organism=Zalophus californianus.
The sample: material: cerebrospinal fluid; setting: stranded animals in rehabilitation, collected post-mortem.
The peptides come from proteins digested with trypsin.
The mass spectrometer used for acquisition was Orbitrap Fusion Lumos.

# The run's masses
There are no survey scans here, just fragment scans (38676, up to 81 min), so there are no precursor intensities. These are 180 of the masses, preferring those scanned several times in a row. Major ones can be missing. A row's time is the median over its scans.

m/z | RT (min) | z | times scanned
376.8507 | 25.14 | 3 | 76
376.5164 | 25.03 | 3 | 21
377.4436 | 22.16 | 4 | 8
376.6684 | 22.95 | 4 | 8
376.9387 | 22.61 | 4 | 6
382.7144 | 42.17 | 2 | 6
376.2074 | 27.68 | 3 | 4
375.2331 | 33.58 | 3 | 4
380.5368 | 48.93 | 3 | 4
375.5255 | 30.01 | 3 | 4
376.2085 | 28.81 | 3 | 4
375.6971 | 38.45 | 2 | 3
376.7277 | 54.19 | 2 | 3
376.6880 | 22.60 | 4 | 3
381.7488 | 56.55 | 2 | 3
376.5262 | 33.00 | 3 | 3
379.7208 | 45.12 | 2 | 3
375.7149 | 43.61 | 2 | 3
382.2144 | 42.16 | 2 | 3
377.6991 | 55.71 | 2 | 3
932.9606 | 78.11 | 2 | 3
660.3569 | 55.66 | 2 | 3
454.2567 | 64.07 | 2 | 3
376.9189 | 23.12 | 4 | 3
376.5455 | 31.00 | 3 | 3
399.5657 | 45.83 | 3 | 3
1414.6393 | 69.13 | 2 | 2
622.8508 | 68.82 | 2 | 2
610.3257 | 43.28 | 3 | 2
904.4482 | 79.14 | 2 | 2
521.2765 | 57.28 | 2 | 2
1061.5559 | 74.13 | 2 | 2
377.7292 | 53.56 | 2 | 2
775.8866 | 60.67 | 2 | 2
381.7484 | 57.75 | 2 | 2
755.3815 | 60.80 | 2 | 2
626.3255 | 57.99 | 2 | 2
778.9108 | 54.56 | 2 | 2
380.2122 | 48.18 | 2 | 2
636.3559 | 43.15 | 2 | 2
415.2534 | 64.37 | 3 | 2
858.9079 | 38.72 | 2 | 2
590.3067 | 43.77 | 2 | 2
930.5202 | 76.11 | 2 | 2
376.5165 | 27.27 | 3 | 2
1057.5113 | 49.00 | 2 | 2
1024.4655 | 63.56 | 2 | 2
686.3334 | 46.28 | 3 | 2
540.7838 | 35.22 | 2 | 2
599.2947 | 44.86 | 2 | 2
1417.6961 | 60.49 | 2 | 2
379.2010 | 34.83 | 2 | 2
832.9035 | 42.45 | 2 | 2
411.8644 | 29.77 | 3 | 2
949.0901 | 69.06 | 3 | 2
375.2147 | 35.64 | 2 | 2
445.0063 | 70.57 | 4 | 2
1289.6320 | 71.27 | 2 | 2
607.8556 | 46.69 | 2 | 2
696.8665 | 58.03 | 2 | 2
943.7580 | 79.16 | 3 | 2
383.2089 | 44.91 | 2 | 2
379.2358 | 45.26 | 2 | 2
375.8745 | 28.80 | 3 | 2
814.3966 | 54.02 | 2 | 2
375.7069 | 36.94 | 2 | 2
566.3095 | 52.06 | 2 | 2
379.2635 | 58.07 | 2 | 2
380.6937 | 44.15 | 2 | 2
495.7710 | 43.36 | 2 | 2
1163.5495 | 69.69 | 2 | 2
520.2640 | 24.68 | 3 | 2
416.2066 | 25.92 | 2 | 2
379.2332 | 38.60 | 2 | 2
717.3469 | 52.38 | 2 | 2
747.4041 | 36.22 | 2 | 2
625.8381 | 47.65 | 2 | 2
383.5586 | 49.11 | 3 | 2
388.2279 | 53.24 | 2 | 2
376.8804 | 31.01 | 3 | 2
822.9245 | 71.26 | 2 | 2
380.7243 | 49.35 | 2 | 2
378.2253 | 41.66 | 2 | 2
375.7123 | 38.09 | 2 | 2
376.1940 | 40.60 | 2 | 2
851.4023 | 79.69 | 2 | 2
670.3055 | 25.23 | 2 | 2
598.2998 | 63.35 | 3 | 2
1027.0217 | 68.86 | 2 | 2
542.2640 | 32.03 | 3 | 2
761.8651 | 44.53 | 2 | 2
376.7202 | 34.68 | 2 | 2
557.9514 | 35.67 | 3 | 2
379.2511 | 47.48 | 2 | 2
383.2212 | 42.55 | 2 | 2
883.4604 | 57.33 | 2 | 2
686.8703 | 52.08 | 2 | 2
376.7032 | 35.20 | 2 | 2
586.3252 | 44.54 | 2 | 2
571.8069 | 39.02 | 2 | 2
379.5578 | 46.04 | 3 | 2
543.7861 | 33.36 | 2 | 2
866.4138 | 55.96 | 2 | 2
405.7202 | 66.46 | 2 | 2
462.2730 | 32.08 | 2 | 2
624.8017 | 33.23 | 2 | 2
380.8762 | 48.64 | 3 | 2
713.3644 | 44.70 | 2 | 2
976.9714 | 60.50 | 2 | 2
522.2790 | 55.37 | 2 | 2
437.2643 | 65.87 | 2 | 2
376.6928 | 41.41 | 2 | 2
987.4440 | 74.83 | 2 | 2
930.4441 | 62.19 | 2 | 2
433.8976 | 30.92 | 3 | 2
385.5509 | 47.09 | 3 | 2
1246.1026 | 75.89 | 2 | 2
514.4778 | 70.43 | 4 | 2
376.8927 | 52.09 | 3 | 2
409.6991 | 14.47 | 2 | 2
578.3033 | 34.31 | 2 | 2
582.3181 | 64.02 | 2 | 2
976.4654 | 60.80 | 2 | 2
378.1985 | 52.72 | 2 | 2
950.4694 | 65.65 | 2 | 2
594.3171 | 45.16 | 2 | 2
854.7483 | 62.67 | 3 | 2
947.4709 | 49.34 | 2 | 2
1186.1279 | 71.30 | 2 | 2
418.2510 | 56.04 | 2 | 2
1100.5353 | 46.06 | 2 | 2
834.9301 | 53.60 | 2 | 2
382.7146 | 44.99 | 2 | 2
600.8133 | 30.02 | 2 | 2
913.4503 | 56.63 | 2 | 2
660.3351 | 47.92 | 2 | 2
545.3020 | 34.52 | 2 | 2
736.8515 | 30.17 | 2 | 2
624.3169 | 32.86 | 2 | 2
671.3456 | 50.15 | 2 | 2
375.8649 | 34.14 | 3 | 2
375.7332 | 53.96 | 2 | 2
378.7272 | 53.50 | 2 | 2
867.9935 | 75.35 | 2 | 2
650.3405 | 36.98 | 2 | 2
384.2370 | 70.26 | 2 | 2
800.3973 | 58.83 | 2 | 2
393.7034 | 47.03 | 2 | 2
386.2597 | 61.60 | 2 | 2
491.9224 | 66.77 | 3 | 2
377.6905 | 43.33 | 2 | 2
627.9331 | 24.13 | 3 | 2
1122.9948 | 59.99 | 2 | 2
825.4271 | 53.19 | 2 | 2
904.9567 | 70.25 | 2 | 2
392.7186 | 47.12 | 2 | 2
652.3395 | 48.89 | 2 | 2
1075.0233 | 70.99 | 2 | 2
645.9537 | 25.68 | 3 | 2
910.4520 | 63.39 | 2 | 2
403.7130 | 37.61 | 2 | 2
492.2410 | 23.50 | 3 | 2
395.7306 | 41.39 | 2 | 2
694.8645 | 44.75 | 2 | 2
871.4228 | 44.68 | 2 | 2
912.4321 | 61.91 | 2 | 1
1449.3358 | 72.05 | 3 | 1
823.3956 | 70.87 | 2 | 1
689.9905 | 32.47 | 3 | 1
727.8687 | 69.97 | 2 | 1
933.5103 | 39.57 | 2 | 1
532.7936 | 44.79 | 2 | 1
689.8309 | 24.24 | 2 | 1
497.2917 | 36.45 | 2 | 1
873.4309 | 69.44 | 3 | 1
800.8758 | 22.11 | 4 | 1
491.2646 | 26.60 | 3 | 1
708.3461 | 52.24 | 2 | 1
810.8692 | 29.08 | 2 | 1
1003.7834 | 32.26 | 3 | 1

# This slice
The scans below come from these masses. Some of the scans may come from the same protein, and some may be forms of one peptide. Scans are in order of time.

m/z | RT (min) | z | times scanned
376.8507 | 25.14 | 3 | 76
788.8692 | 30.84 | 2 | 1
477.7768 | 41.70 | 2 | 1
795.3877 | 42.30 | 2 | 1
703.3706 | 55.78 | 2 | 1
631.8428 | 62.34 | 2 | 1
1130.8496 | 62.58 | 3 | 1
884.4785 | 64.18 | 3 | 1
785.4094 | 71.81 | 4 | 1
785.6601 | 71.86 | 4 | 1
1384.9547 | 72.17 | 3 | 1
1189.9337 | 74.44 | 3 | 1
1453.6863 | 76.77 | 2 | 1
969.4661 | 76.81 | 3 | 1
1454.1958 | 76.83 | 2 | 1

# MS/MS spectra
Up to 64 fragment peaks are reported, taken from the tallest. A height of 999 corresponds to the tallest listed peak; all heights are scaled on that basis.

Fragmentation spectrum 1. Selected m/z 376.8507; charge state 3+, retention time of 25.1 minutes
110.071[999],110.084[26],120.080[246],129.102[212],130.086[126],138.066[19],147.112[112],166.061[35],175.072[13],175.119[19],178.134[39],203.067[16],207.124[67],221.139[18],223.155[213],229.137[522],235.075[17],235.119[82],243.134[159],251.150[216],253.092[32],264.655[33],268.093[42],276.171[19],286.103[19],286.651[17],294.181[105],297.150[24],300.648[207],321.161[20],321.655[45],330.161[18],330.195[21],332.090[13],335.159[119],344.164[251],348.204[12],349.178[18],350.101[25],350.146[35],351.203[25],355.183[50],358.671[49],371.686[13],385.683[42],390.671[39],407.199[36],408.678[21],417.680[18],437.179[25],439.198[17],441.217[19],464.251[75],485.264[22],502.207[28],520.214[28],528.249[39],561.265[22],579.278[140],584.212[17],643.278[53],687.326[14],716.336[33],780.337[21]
Rank 1: unidentified
Some peaks fit a peptide that may have been co-isolated: HLPHDSM[Oxidation]FK/3 at m/z 376.52, with y1 147.11, b2 251.15, y2 294.18, b3 348.20, y3 441.22, b4 485.26, y4 528.25, y5 643.28, y6 780.34

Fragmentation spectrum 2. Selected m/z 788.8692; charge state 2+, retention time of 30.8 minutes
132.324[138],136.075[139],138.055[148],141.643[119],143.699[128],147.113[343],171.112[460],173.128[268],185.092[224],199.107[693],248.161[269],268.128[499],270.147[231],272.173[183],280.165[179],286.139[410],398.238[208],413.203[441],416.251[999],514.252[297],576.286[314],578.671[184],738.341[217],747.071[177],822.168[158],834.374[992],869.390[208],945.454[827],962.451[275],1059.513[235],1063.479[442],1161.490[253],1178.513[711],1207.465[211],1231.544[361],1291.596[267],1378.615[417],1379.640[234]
Rank 1: TPSLDTQGSNC[Carbamidomethyl]PATK, confident
From: Agrin (AGRN, A0A6J2FD15)
Peak annotations:
132.324[138] [?],136.075[139] [?],138.055[148] [?],141.643[119] [?],143.699[128] [?],147.113[343] [y1],171.112[460] [a2],173.128[268] [?],185.092[224] [PS internal],199.107[693] [b2],248.161[269] [y2],268.128[499] [b3-H2O],270.147[231] [PAT internal],272.173[183] [?],280.165[179] [?],286.139[410] [b3],398.238[208] [y4-H2O],413.203[441] [PSLD internal],416.251[999] [y4],514.252[297] [b5],576.286[314] [y5],578.671[184] [?],738.341[217] [y14++],747.071[177] [?],822.168[158] [?],834.374[992] [y8],869.390[208] [b9-H2O],945.454[827] [?],962.451[275] [y9],1059.513[235] [?],1063.479[442] [y10],1161.490[253] [b11],1178.513[711] [y11],1207.465[211] [?],1231.544[361] [?],1291.596[267] [y12],1378.615[417] [y13],1379.640[234] [?]

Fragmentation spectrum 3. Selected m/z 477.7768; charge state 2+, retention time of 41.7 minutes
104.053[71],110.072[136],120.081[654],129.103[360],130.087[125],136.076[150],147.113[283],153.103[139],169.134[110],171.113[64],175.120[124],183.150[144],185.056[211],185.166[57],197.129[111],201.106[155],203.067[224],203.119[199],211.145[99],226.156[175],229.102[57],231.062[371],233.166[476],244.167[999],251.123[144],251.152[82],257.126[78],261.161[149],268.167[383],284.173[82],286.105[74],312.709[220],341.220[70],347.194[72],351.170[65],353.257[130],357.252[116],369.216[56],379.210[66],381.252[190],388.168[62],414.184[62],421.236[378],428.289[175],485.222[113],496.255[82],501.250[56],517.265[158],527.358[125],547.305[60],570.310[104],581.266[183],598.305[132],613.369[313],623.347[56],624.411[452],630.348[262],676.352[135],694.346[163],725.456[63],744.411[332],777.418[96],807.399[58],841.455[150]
Rank 1: LPMGQALPK, confident
From: Agrin (AGRN, A0A6J2FD15)
Peak annotations:
104.053[71] [immonium M],110.072[136] [?],120.081[654] [?],129.103[360] [y1-H2O],130.087[125] [y1-NH3],136.076[150] [?],147.113[283] [y1],153.103[139] [?],169.134[110] [?],171.113[64] [?],175.120[124] [?],183.150[144] [a2],185.056[211] [?],185.166[57] [?],197.129[111] [?],201.106[155] [?],203.067[224] [?],203.119[199] [?],211.145[99] [b2],226.156[175] [y2-H2O],229.102[57] [?],231.062[371] [?],233.166[476] [?],244.167[999] [y2],251.123[144] [?],251.152[82] [?],257.126[78] [GQA internal],261.161[149] [?],268.167[383] [?],284.173[82] [?],286.105[74] [?],312.709[220] [?],341.220[70] [?],347.194[72] [?],351.170[65] [?],353.257[130] [?],357.252[116] [y3],369.216[56] [?],379.210[66] [?],381.252[190] [?],388.168[62] [MGQA internal],414.184[62] [PMGQ internal],421.236[378] [y8++],428.289[175] [y4],485.222[113] [PMGQA internal],496.255[82] [?],501.250[56] [?],517.265[158] [?],527.358[125] [?],547.305[60] [?],570.310[104] [a6],581.266[183] [?],598.305[132] [b6],613.369[313] [y6],623.347[56] [?],624.411[452] [?],630.348[262] [?],676.352[135] [?],694.346[163] [?],725.456[63] [?],744.411[332] [y7],777.418[96] [?],807.399[58] [?],841.455[150] [?]

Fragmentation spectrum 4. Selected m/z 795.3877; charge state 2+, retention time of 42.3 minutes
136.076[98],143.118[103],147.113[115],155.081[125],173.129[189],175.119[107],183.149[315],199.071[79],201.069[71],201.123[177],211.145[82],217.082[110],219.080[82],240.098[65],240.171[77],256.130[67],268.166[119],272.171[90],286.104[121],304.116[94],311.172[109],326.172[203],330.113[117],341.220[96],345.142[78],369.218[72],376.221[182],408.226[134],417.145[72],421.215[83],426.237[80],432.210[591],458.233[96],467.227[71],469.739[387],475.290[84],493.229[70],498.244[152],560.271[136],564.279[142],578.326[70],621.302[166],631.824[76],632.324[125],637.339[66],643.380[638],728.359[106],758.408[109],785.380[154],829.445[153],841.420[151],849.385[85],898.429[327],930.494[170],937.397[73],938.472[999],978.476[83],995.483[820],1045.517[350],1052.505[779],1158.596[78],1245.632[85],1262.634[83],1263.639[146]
Rank 1: NETSLM[Oxidation]LEWTPPR, likely
From: Ephrin type-B receptor 2 (EPHB2, A0A6J2C3T4), if the peptide is right
Peak annotations:
136.076[98] [?],143.118[103] [?],147.113[115] [?],155.081[125] [?],173.129[189] [?],175.119[107] [y1],183.149[315] [?],199.071[79] [?],201.069[71] [?],201.123[177] [?],211.145[82] [?],217.082[110] [?],219.080[82] [?],240.098[65] [?],240.171[77] [?],256.130[67] [?],268.166[119] [?],272.171[90] [y2],286.104[121] [?],304.116[94] [?],311.172[109] [?],326.172[203] [?],330.113[117] [?],341.220[96] [?],345.142[78] [b3],369.218[72] [y3],376.221[182] [?],408.226[134] [?],417.145[72] [?],421.215[83] [?],426.237[80] [?],432.210[591] [?],458.233[96] [?],467.227[71] [?],469.739[387] [?],475.290[84] [?],493.229[70] [?],498.244[152] [?],560.271[136] [?],564.279[142] [?],578.326[70] [?],621.302[166] [?],631.824[76] [?],632.324[125] [?],637.339[66] [?],643.380[638] [?],728.359[106] [?],758.408[109] [?],785.380[154] [y6],829.445[153] [?],841.420[151] [?],849.385[85] [?],898.429[327] [?],930.494[170] [?],937.397[73] [?],938.472[999] [?],978.476[83] [?],995.483[820] [?],1045.517[350] [y8],1052.505[779] [?],1158.596[78] [y9],1245.632[85] [y10],1262.634[83] [?],1263.639[146] [?]

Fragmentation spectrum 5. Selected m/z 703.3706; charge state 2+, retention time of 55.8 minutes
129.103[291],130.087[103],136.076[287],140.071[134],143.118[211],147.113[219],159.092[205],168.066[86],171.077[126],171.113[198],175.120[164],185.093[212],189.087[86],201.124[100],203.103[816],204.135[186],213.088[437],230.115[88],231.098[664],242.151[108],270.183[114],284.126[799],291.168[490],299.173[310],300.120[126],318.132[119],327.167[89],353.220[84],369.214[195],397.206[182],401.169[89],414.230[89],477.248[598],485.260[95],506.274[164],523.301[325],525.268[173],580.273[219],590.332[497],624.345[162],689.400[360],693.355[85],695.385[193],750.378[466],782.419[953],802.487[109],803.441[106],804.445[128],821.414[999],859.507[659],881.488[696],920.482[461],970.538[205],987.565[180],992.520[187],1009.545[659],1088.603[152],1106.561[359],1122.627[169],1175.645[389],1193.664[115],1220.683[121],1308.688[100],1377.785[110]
Rank 1: TESTQGLVLWSGK, confident
From: Agrin (AGRN, A0A6J2FD15)
Peak annotations:
129.103[291] [y1-H2O],130.087[103] [y1-NH3],136.076[287] [?],140.071[134] [?],143.118[211] [?],147.113[219] [y1],159.092[205] [immonium W],168.066[86] [?],171.077[126] [?],171.113[198] [?],175.120[164] [?],185.093[212] [?],189.087[86] [?],201.124[100] [?],203.103[816] [a2],204.135[186] [y2],213.088[437] [b2-H2O],230.115[88] [?],231.098[664] [b2],242.151[108] [?],270.183[114] [GLV internal],284.126[799] [?],291.168[490] [y3],299.173[310] [QGL internal],300.120[126] [b3-H2O],318.132[119] [b3],327.167[89] [?],353.220[84] [?],369.214[195] [?],397.206[182] [?],401.169[89] [b4-H2O],414.230[89] [?],477.248[598] [y4],485.260[95] [?],506.274[164] [?],523.301[325] [?],525.268[173] [?],580.273[219] [?],590.332[497] [y5],624.345[162] [?],689.400[360] [y6],693.355[85] [?],695.385[193] [?],750.378[466] [?],782.419[953] [?],802.487[109] [y7],803.441[106] [?],804.445[128] [?],821.414[999] [?],859.507[659] [y8],881.488[696] [?],920.482[461] [?],970.538[205] [y9-NH3],987.565[180] [y9],992.520[187] [?],1009.545[659] [?],1088.603[152] [?],1106.561[359] [?],1122.627[169] [?],1175.645[389] [y11],1193.664[115] [?],1220.683[121] [?],1308.688[100] [?],1377.785[110] [?]

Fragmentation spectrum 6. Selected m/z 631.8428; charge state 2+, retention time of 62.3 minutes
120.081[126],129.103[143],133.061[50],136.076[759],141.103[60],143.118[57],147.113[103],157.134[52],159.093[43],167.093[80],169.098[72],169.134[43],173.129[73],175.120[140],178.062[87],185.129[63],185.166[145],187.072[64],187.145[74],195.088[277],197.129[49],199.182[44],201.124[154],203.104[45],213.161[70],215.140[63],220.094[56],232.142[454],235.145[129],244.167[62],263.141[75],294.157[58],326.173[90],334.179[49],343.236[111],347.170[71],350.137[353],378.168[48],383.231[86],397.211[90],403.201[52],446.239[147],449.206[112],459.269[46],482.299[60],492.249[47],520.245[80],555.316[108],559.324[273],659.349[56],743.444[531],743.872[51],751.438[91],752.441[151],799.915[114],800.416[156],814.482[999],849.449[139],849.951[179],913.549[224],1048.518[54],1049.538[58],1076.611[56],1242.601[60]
Rank 1: ADYVALAIVDGR, confident
From: Agrin (AGRN, A0A6J2FD15)
Peak annotations:
120.081[126] [?],129.103[143] [?],133.061[50] [?],136.076[759] [immonium Y],141.103[60] [?],143.118[57] [?],147.113[103] [?],157.134[52] [AL-CO internal],159.093[43] [?],167.093[80] [?],169.098[72] [?],169.134[43] [?],173.129[73] [?],175.120[140] [y1],178.062[87] [?],185.129[63] [AL internal],185.166[145] [IV-CO internal],187.072[64] [b2],187.145[74] [?],195.088[277] [?],197.129[49] [?],199.182[44] [?],201.124[154] [?],203.104[45] [?],213.161[70] [IV internal],215.140[63] [?],220.094[56] [?],232.142[454] [y2],235.145[129] [YV-CO internal],244.167[62] [?],263.141[75] [YV internal],294.157[58] [?],326.173[90] [?],334.179[49] [YVA internal],343.236[111] [?],347.170[71] [y3],350.137[353] [b3],378.168[48] [DYV internal],383.231[86] [?],397.211[90] [?],403.201[52] [?],446.239[147] [y4],449.206[112] [b4],459.269[46] [?],482.299[60] [?],492.249[47] [a5],520.245[80] [b5],555.316[108] [?],559.324[273] [y5],659.349[56] [?],743.444[531] [y7],743.872[51] [?],751.438[91] [?],752.441[151] [?],799.915[114] [?],800.416[156] [?],814.482[999] [y8],849.449[139] [?],849.951[179] [?],913.549[224] [y9],1048.518[54] [?],1049.538[58] [?],1076.611[56] [y10],1242.601[60] [?]

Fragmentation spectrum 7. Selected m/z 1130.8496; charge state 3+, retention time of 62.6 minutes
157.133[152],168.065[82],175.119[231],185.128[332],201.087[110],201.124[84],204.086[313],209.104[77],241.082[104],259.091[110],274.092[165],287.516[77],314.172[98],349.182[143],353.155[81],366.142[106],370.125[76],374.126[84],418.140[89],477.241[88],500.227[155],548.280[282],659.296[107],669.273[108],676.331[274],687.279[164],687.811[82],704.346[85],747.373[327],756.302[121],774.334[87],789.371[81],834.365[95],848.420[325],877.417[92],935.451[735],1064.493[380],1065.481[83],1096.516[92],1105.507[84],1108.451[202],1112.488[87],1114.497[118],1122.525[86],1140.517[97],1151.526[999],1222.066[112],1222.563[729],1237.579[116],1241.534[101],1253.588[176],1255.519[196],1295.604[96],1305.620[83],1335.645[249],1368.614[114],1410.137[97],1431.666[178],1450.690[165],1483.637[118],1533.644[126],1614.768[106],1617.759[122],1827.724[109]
Rank 1: LAEEEDLFGSAHPEEGDLDLASESTAQAQSSR isolated at M+1, confident
From: Scaffold attachment factor B2 isoform X1 (SAFB2, A0A6P9F8S6)
Peak annotations:
157.133[152] [a2],168.065[82] [?],175.119[231] [y1],185.128[332] [b2],201.087[110] [AE internal],201.124[84] [?],204.086[313] [?],209.104[77] [AH internal],241.082[104] [EE-H2O internal],259.091[110] [EE internal],274.092[165] [?],287.516[77] [?],314.172[98] [b3],349.182[143] [y3],353.155[81] [GSAH internal],366.142[106] [?],370.125[76] [?],374.126[84] [?],418.140[89] [?],477.241[88] [y4],500.227[155] [?],548.280[282] [y5],659.296[107] [?],669.273[108] [b6-H2O],676.331[274] [y6],687.279[164] [b6],687.811[82] [?],704.346[85] [?],747.373[327] [y7],756.302[121] [?],774.334[87] [?],789.371[81] [?],834.365[95] [?],848.420[325] [y8],877.417[92] [?],935.451[735] [y9],1064.493[380] [y10],1065.481[83] [?],1096.516[92] [?],1105.507[84] [y21-H2O++],1108.451[202] [?],1112.488[87] [?],1114.497[118] [y21++],1122.525[86] [?],1140.517[97] [?],1151.526[999] [y11],1222.066[112] [?],1222.563[729] [y12],1237.579[116] [?],1241.534[101] [?],1253.588[176] [?],1255.519[196] [?],1295.604[96] [?],1305.620[83] [?],1335.645[249] [y13],1368.614[114] [?],1410.137[97] [?],1431.666[178] [?],1450.690[165] [y14],1483.637[118] [?],1533.644[126] [?],1614.768[106] [?],1617.759[122] [?],1827.724[109] [?]

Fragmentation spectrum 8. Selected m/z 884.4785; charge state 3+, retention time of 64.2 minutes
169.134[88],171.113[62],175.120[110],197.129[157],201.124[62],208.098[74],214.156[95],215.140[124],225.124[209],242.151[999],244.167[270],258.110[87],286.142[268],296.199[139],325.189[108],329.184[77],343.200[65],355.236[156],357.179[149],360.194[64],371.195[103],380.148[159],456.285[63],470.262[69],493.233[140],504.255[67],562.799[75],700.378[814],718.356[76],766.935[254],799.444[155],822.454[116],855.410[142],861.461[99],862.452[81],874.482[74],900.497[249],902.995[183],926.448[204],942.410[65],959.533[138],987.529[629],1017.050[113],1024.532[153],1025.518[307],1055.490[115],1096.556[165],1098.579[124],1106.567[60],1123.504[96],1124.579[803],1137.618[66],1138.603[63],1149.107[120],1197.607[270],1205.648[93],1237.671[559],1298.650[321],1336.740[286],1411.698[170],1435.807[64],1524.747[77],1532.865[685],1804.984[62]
Rank 1: LQLTYDLGSQPVVLHSTVPVNTNR, confident
From: Agrin (AGRN, A0A6J2FD15)
Peak annotations:
169.134[88] [PV-CO internal],171.113[62] [LG internal],175.120[110] [y1],197.129[157] [PV internal],201.124[62] [TV internal],208.098[74] [?],214.156[95] [a2],215.140[124] [LT internal],225.124[209] [b2-NH3],242.151[999] [b2],244.167[270] [?],258.110[87] [?],286.142[268] [DLG internal],296.199[139] [PVV internal],325.189[108] [QPV internal],329.184[77] [?],343.200[65] [QLT internal],355.236[156] [b3],357.179[149] [?],360.194[64] [?],371.195[103] [?],380.148[159] [TYD internal],456.285[63] [b4],470.262[69] [?],493.233[140] [LTYD internal],504.255[67] [y4],562.799[75] [y10++],700.378[814] [y6],718.356[76] [?],766.935[254] [y14++],799.444[155] [y7],822.454[116] [y15-NH3++],855.410[142] [?],861.461[99] [?],862.452[81] [?],874.482[74] [y16++],900.497[249] [y8],902.995[183] [y17++],926.448[204] [?],942.410[65] [?],959.533[138] [y18++],987.529[629] [y9],1017.050[113] [y19++],1024.532[153] [?],1025.518[307] [?],1055.490[115] [?],1096.556[165] [?],1098.579[124] [y20++],1106.567[60] [y10-H2O],1123.504[96] [?],1124.579[803] [y10],1137.618[66] [?],1138.603[63] [?],1149.107[120] [y21++],1197.607[270] [?],1205.648[93] [y22++],1237.671[559] [y11],1298.650[321] [?],1336.740[286] [y12],1411.698[170] [?],1435.807[64] [y13],1524.747[77] [?],1532.865[685] [y14],1804.984[62] [y17]

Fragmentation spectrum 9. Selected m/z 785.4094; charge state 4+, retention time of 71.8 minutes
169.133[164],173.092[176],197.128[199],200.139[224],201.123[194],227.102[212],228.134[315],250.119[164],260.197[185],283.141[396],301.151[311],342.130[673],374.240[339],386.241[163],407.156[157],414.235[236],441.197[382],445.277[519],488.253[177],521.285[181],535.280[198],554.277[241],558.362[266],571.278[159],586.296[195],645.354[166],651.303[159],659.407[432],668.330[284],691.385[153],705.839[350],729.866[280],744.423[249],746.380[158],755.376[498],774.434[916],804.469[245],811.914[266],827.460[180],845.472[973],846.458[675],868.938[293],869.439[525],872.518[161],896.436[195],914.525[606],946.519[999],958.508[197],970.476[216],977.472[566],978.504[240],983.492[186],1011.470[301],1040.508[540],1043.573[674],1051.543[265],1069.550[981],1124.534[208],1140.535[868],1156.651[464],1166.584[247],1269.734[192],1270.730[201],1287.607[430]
Rank 1: KKEPVGDESVPEDVLNLDDLTADTLANLK, confident
From: Serine--tRNA ligase, cytoplasmic (SARS1, A0A6J2BJU7)
Peak annotations:
169.133[164] [PV-CO internal],173.092[176] [TA internal],197.128[199] [PV internal],200.139[224] [LN-CO internal],201.123[194] [?],227.102[212] [EP internal],228.134[315] [LN internal],250.119[164] [?],260.197[185] [y2],283.141[396] [?],301.151[311] [?],342.130[673] [PED internal],374.240[339] [y3],386.241[163] [b3],407.156[157] [?],414.235[236] [y8-H2O++],441.197[382] [VPED internal],445.277[519] [y4],488.253[177] [?],521.285[181] [?],535.280[198] [b10++],554.277[241] [?],558.362[266] [y5],571.278[159] [?],586.296[195] [?],645.354[166] [?],651.303[159] [?],659.407[432] [y6],668.330[284] [?],691.385[153] [?],705.839[350] [b13++],729.866[280] [?],744.423[249] [?],746.380[158] [?],755.376[498] [b14++],774.434[916] [y7],804.469[245] [?],811.914[266] [b15++],827.460[180] [y8-H2O],845.472[973] [y8],846.458[675] [?],868.938[293] [b16++],869.439[525] [b16++ 13C],872.518[161] [?],896.436[195] [?],914.525[606] [?],946.519[999] [y9],958.508[197] [?],970.476[216] [b9],977.472[566] [?],978.504[240] [?],983.492[186] [?],1011.470[301] [?],1040.508[540] [b19++],1043.573[674] [?],1051.543[265] [b10-H2O],1069.550[981] [b10],1124.534[208] [?],1140.535[868] [?],1156.651[464] [?],1166.584[247] [?],1269.734[192] [?],1270.730[201] [?],1287.607[430] [?]

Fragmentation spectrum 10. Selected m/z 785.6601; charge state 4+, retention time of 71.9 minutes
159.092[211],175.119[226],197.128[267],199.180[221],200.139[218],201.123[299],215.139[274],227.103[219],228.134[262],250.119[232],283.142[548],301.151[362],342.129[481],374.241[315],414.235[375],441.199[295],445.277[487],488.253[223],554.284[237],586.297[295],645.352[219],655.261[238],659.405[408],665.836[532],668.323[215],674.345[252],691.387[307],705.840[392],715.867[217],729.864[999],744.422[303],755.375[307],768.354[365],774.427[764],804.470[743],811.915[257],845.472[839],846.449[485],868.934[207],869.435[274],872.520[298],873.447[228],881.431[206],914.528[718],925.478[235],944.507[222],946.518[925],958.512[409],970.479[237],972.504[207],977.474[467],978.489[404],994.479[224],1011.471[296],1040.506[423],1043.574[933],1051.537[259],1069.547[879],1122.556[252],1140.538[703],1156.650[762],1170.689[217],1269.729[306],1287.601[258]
Rank 1: KKEPVGDESVPEDVLNLDDLTADTLANLK isolated at M+1, confident
From: Serine--tRNA ligase, cytoplasmic (SARS1, A0A6J2BJU7)
Peak annotations:
159.092[211] [?],175.119[226] [?],197.128[267] [?],199.180[221] [?],200.139[218] [?],201.123[299] [?],215.139[274] [?],227.103[219] [?],228.134[262] [?],250.119[232] [?],283.142[548] [?],301.151[362] [?],342.129[481] [PED internal],374.241[315] [y3],414.235[375] [y8-H2O++],441.199[295] [VPED internal],445.277[487] [y4],488.253[223] [?],554.284[237] [PEDVL internal],586.297[295] [?],645.352[219] [?],655.261[238] [?],659.405[408] [y6],665.836[532] [?],668.323[215] [PEDVLN internal],674.345[252] [?],691.387[307] [?],705.840[392] [b13++],715.867[217] [?],729.864[999] [?],744.422[303] [?],755.375[307] [b14++],768.354[365] [?],774.427[764] [y7],804.470[743] [?],811.915[257] [b15++],845.472[839] [y8],846.449[485] [?],868.934[207] [b16++],869.435[274] [b16++ 13C],872.520[298] [?],873.447[228] [?],881.431[206] [?],914.528[718] [?],925.478[235] [b17++],944.507[222] [?],946.518[925] [y9],958.512[409] [?],970.479[237] [b9],972.504[207] [?],977.474[467] [?],978.489[404] [y18-NH3++],994.479[224] [?],1011.471[296] [?],1040.506[423] [b19++],1043.574[933] [?],1051.537[259] [b10-H2O],1069.547[879] [b10],1122.556[252] [?],1140.538[703] [?],1156.650[762] [?],1170.689[217] [?],1269.729[306] [?],1287.601[258] [?]

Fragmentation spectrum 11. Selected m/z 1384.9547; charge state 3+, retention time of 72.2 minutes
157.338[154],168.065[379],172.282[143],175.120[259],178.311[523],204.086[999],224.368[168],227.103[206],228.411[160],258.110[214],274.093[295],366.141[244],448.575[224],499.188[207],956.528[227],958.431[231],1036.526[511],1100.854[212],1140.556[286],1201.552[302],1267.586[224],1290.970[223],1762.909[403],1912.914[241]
Rank 1: no peptide assigned

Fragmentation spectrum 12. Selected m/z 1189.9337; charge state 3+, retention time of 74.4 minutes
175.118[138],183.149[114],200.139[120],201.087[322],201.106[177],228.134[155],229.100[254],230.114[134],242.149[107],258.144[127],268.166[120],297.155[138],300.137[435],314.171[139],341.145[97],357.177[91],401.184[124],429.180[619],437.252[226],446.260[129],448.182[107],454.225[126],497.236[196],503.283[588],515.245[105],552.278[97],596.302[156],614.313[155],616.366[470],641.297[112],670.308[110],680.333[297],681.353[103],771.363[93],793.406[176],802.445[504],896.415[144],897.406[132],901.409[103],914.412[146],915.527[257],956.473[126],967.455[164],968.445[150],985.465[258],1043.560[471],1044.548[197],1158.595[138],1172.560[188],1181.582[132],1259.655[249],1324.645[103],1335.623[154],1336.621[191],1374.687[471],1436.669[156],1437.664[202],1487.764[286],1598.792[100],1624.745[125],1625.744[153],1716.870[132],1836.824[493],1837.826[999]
Rank 1: EGSLQVGNEAPVTGSSPLGATQLDTDGALWLGGLEK, probable
From: Agrin (AGRN, A0A6J2FD15)
Peak annotations:
175.118[138] [?],183.149[114] [?],200.139[120] [?],201.087[322] [?],201.106[177] [?],228.134[155] [LGG internal],229.100[254] [?],230.114[134] [GAT internal],242.149[107] [LGA internal],258.144[127] [y2-H2O],268.166[120] [APV internal],297.155[138] [?],300.137[435] [?],314.171[139] [?],341.145[97] [?],357.177[91] [QLD internal],401.184[124] [?],429.180[619] [?],437.252[226] [?],446.260[129] [y4],448.182[107] [?],454.225[126] [?],497.236[196] [b5-H2O],503.283[588] [y5],515.245[105] [b5],552.278[97] [?],596.302[156] [b6-H2O],614.313[155] [b6],616.366[470] [y6],641.297[112] [?],670.308[110] [?],680.333[297] [?],681.353[103] [?],771.363[93] [?],793.406[176] [?],802.445[504] [y7],896.415[144] [b9-H2O],897.406[132] [b9-NH3],901.409[103] [?],914.412[146] [b9],915.527[257] [y8],956.473[126] [?],967.455[164] [b10-H2O],968.445[150] [b10-NH3],985.465[258] [b10],1043.560[471] [?],1044.548[197] [?],1158.595[138] [y11],1172.560[188] [?],1181.582[132] [b12],1259.655[249] [y12],1324.645[103] [?],1335.623[154] [?],1336.621[191] [?],1374.687[471] [y13],1436.669[156] [?],1437.664[202] [?],1487.764[286] [y14],1598.792[100] [y15-NH3],1624.745[125] [?],1625.744[153] [?],1716.870[132] [y16],1836.824[493] [?],1837.826[999] [?]

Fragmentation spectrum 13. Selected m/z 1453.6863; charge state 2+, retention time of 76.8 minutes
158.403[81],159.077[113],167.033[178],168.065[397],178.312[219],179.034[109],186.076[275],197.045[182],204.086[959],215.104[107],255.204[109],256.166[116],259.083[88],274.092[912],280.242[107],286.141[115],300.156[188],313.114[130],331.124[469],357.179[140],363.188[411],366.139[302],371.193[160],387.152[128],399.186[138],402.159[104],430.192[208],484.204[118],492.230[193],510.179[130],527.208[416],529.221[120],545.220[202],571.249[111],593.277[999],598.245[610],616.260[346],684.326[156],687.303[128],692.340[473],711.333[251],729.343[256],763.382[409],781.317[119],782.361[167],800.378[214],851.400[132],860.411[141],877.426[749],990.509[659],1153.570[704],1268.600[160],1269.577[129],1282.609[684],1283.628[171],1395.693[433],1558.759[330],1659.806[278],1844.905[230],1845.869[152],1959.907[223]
Rank 1: SAGDVDALAFDGQTYIEYLNAVTESEK, confident
From: Agrin (AGRN, A0A6J2FD15)
Peak annotations:
158.403[81] [?],159.077[113] [b2],167.033[178] [?],168.065[397] [?],178.312[219] [?],179.034[109] [?],186.076[275] [?],197.045[182] [?],204.086[959] [?],215.104[107] [DV internal],255.204[109] [?],256.166[116] [ALA internal],259.083[88] [?],274.092[912] [?],280.242[107] [?],286.141[115] [VDA internal],300.156[188] [DAL internal],313.114[130] [b4-H2O],331.124[469] [b4],357.179[140] [?],363.188[411] [y3],366.139[302] [?],371.193[160] [DALA internal],387.152[128] [GDVD internal],399.186[138] [?],402.159[104] [DGQT internal],430.192[208] [b5],484.204[118] [?],492.230[193] [y4],510.179[130] [?],527.208[416] [b6-H2O],529.221[120] [?],545.220[202] [b6],571.249[111] [?],593.277[999] [y5],598.245[610] [b7-H2O],616.260[346] [b7],684.326[156] [?],687.303[128] [?],692.340[473] [y6],711.333[251] [b8-H2O],729.343[256] [b8],763.382[409] [y7],781.317[119] [?],782.361[167] [b9-H2O],800.378[214] [b9],851.400[132] [?],860.411[141] [?],877.426[749] [y8],990.509[659] [y9],1153.570[704] [y10],1268.600[160] [?],1269.577[129] [?],1282.609[684] [y11],1283.628[171] [?],1395.693[433] [y12],1558.759[330] [y13],1659.806[278] [y14],1844.905[230] [y16],1845.869[152] [?],1959.907[223] [y17]

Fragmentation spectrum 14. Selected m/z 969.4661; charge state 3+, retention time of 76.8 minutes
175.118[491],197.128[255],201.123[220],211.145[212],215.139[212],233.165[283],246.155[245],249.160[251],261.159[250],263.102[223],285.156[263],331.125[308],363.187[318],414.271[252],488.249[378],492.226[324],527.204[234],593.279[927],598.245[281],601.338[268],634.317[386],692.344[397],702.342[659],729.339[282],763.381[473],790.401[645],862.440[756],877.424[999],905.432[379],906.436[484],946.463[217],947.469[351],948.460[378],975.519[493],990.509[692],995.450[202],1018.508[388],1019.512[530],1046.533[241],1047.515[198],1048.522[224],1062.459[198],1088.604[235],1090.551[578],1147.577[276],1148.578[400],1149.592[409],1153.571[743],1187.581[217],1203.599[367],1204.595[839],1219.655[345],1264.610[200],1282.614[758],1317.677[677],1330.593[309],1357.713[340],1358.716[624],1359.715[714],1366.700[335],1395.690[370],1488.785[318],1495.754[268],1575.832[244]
Same neutral mass as scan 13, in a different charge state and at about the same time. Recurring here: that scan's y5, y6, y7, y8, y9, y10, y11 and y12.
Rank 1: SAGDVDALAFDGQTYIEYLNAVTESEK, probable
From: Agrin (AGRN, A0A6J2FD15)
Peak annotations:
175.118[491] [?],197.128[255] [?],201.123[220] [?],211.145[212] [?],215.139[212] [?],233.165[283] [?],246.155[245] [?],249.160[251] [?],261.159[250] [?],263.102[223] [?],285.156[263] [NAV internal],331.125[308] [b4],363.187[318] [y3],414.271[252] [?],488.249[378] [?],492.226[324] [y4],527.204[234] [b6-H2O],593.279[927] [y5],598.245[281] [b7-H2O],601.338[268] [?],634.317[386] [?],692.344[397] [y6],702.342[659] [?],729.339[282] [b8],763.381[473] [y7],790.401[645] [?],862.440[756] [?],877.424[999] [y8],905.432[379] [?],906.436[484] [?],946.463[217] [?],947.469[351] [?],948.460[378] [?],975.519[493] [?],990.509[692] [y9],995.450[202] [?],1018.508[388] [?],1019.512[530] [?],1046.533[241] [?],1047.515[198] [?],1048.522[224] [?],1062.459[198] [?],1088.604[235] [?],1090.551[578] [?],1147.577[276] [?],1148.578[400] [?],1149.592[409] [?],1153.571[743] [y10],1187.581[217] [?],1203.599[367] [?],1204.595[839] [?],1219.655[345] [?],1264.610[200] [y11-H2O],1282.614[758] [y11],1317.677[677] [?],1330.593[309] [b14-H2O],1357.713[340] [?],1358.716[624] [?],1359.715[714] [?],1366.700[335] [?],1395.690[370] [y12],1488.785[318] [?],1495.754[268] [?],1575.832[244] [?]
Likely interfering peptide: LAMQEFMILPVGAESFR/2 at m/z 970.00, with y1 175.12, y8 862.44, y9 975.52, y10 1088.60, y11 1219.66, y13 1495.75

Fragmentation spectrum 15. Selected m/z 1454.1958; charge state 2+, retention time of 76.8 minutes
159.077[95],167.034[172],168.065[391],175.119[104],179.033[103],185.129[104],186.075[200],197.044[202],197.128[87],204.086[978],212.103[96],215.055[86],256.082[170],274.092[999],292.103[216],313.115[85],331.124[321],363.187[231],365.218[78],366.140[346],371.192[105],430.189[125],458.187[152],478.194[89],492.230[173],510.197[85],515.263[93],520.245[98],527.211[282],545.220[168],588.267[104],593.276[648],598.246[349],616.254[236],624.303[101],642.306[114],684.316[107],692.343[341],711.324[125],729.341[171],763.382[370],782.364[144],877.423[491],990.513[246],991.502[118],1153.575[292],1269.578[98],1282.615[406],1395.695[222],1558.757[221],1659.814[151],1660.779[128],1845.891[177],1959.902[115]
Rank 1: SAGDVDALAFDGQTYIEYLNAVTESEK isolated at M+1, confident
From: Agrin (AGRN, A0A6J2FD15)
Peak annotations:
159.077[95] [b2],167.034[172] [?],168.065[391] [?],175.119[104] [?],179.033[103] [?],185.129[104] [AL internal],186.075[200] [?],197.044[202] [?],197.128[87] [?],204.086[978] [?],212.103[96] [?],215.055[86] [?],256.082[170] [?],274.092[999] [?],292.103[216] [?],313.115[85] [b4-H2O],331.124[321] [b4],363.187[231] [y3],365.218[78] [?],366.140[346] [?],371.192[105] [DALA internal],430.189[125] [b5],458.187[152] [?],478.194[89] [?],492.230[173] [y4],510.197[85] [?],515.263[93] [?],520.245[98] [?],527.211[282] [b6-H2O],545.220[168] [b6],588.267[104] [?],593.276[648] [y5],598.246[349] [b7-H2O],616.254[236] [b7],624.303[101] [?],642.306[114] [?],684.316[107] [?],692.343[341] [y6],711.324[125] [b8-H2O],729.341[171] [b8],763.382[370] [y7],782.364[144] [b9-H2O],877.423[491] [y8],990.513[246] [y9],991.502[118] [?],1153.575[292] [y10],1269.578[98] [?],1282.615[406] [y11],1395.695[222] [y12],1558.757[221] [y13],1659.814[151] [y14],1660.779[128] [?],1845.891[177] [?],1959.902[115] [y17]

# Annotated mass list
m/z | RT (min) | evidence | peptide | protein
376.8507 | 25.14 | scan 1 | unknown | -
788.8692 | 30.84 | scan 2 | TPSLDTQGSNC[Carbamidomethyl]PATK | AGRN
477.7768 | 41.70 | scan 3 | LPMGQALPK | AGRN
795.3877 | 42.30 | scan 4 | NETSLM[Oxidation]LEWTPPR (uncertain) | EPHB2, if the peptide is right
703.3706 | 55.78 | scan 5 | TESTQGLVLWSGK | AGRN
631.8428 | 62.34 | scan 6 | ADYVALAIVDGR | AGRN
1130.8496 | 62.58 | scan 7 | LAEEEDLFGSAHPEEGDLDLASESTAQAQSSR isolated at M+1 | SAFB2
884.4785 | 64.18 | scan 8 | LQLTYDLGSQPVVLHSTVPVNTNR | AGRN
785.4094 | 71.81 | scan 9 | KKEPVGDESVPEDVLNLDDLTADTLANLK | SARS1
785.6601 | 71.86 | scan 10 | KKEPVGDESVPEDVLNLDDLTADTLANLK isolated at M+1 | SARS1
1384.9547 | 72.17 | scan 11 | unknown | -
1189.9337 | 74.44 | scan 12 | EGSLQVGNEAPVTGSSPLGATQLDTDGALWLGGLEK | AGRN
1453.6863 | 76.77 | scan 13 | SAGDVDALAFDGQTYIEYLNAVTESEK | AGRN
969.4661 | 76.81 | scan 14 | SAGDVDALAFDGQTYIEYLNAVTESEK | AGRN
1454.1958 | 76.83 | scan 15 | SAGDVDALAFDGQTYIEYLNAVTESEK isolated at M+1 | AGRN

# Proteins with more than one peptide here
- Scans 2, 3, 5, 6, 8, 12, 13, 14 and 15: 7 peptides of Agrin (AGRN, A0A6J2FD15). These scans cover residues 1123-1137, 1870-1896, 1909-1921, 1926-1961 and 1973-2017 of its 2055 residues.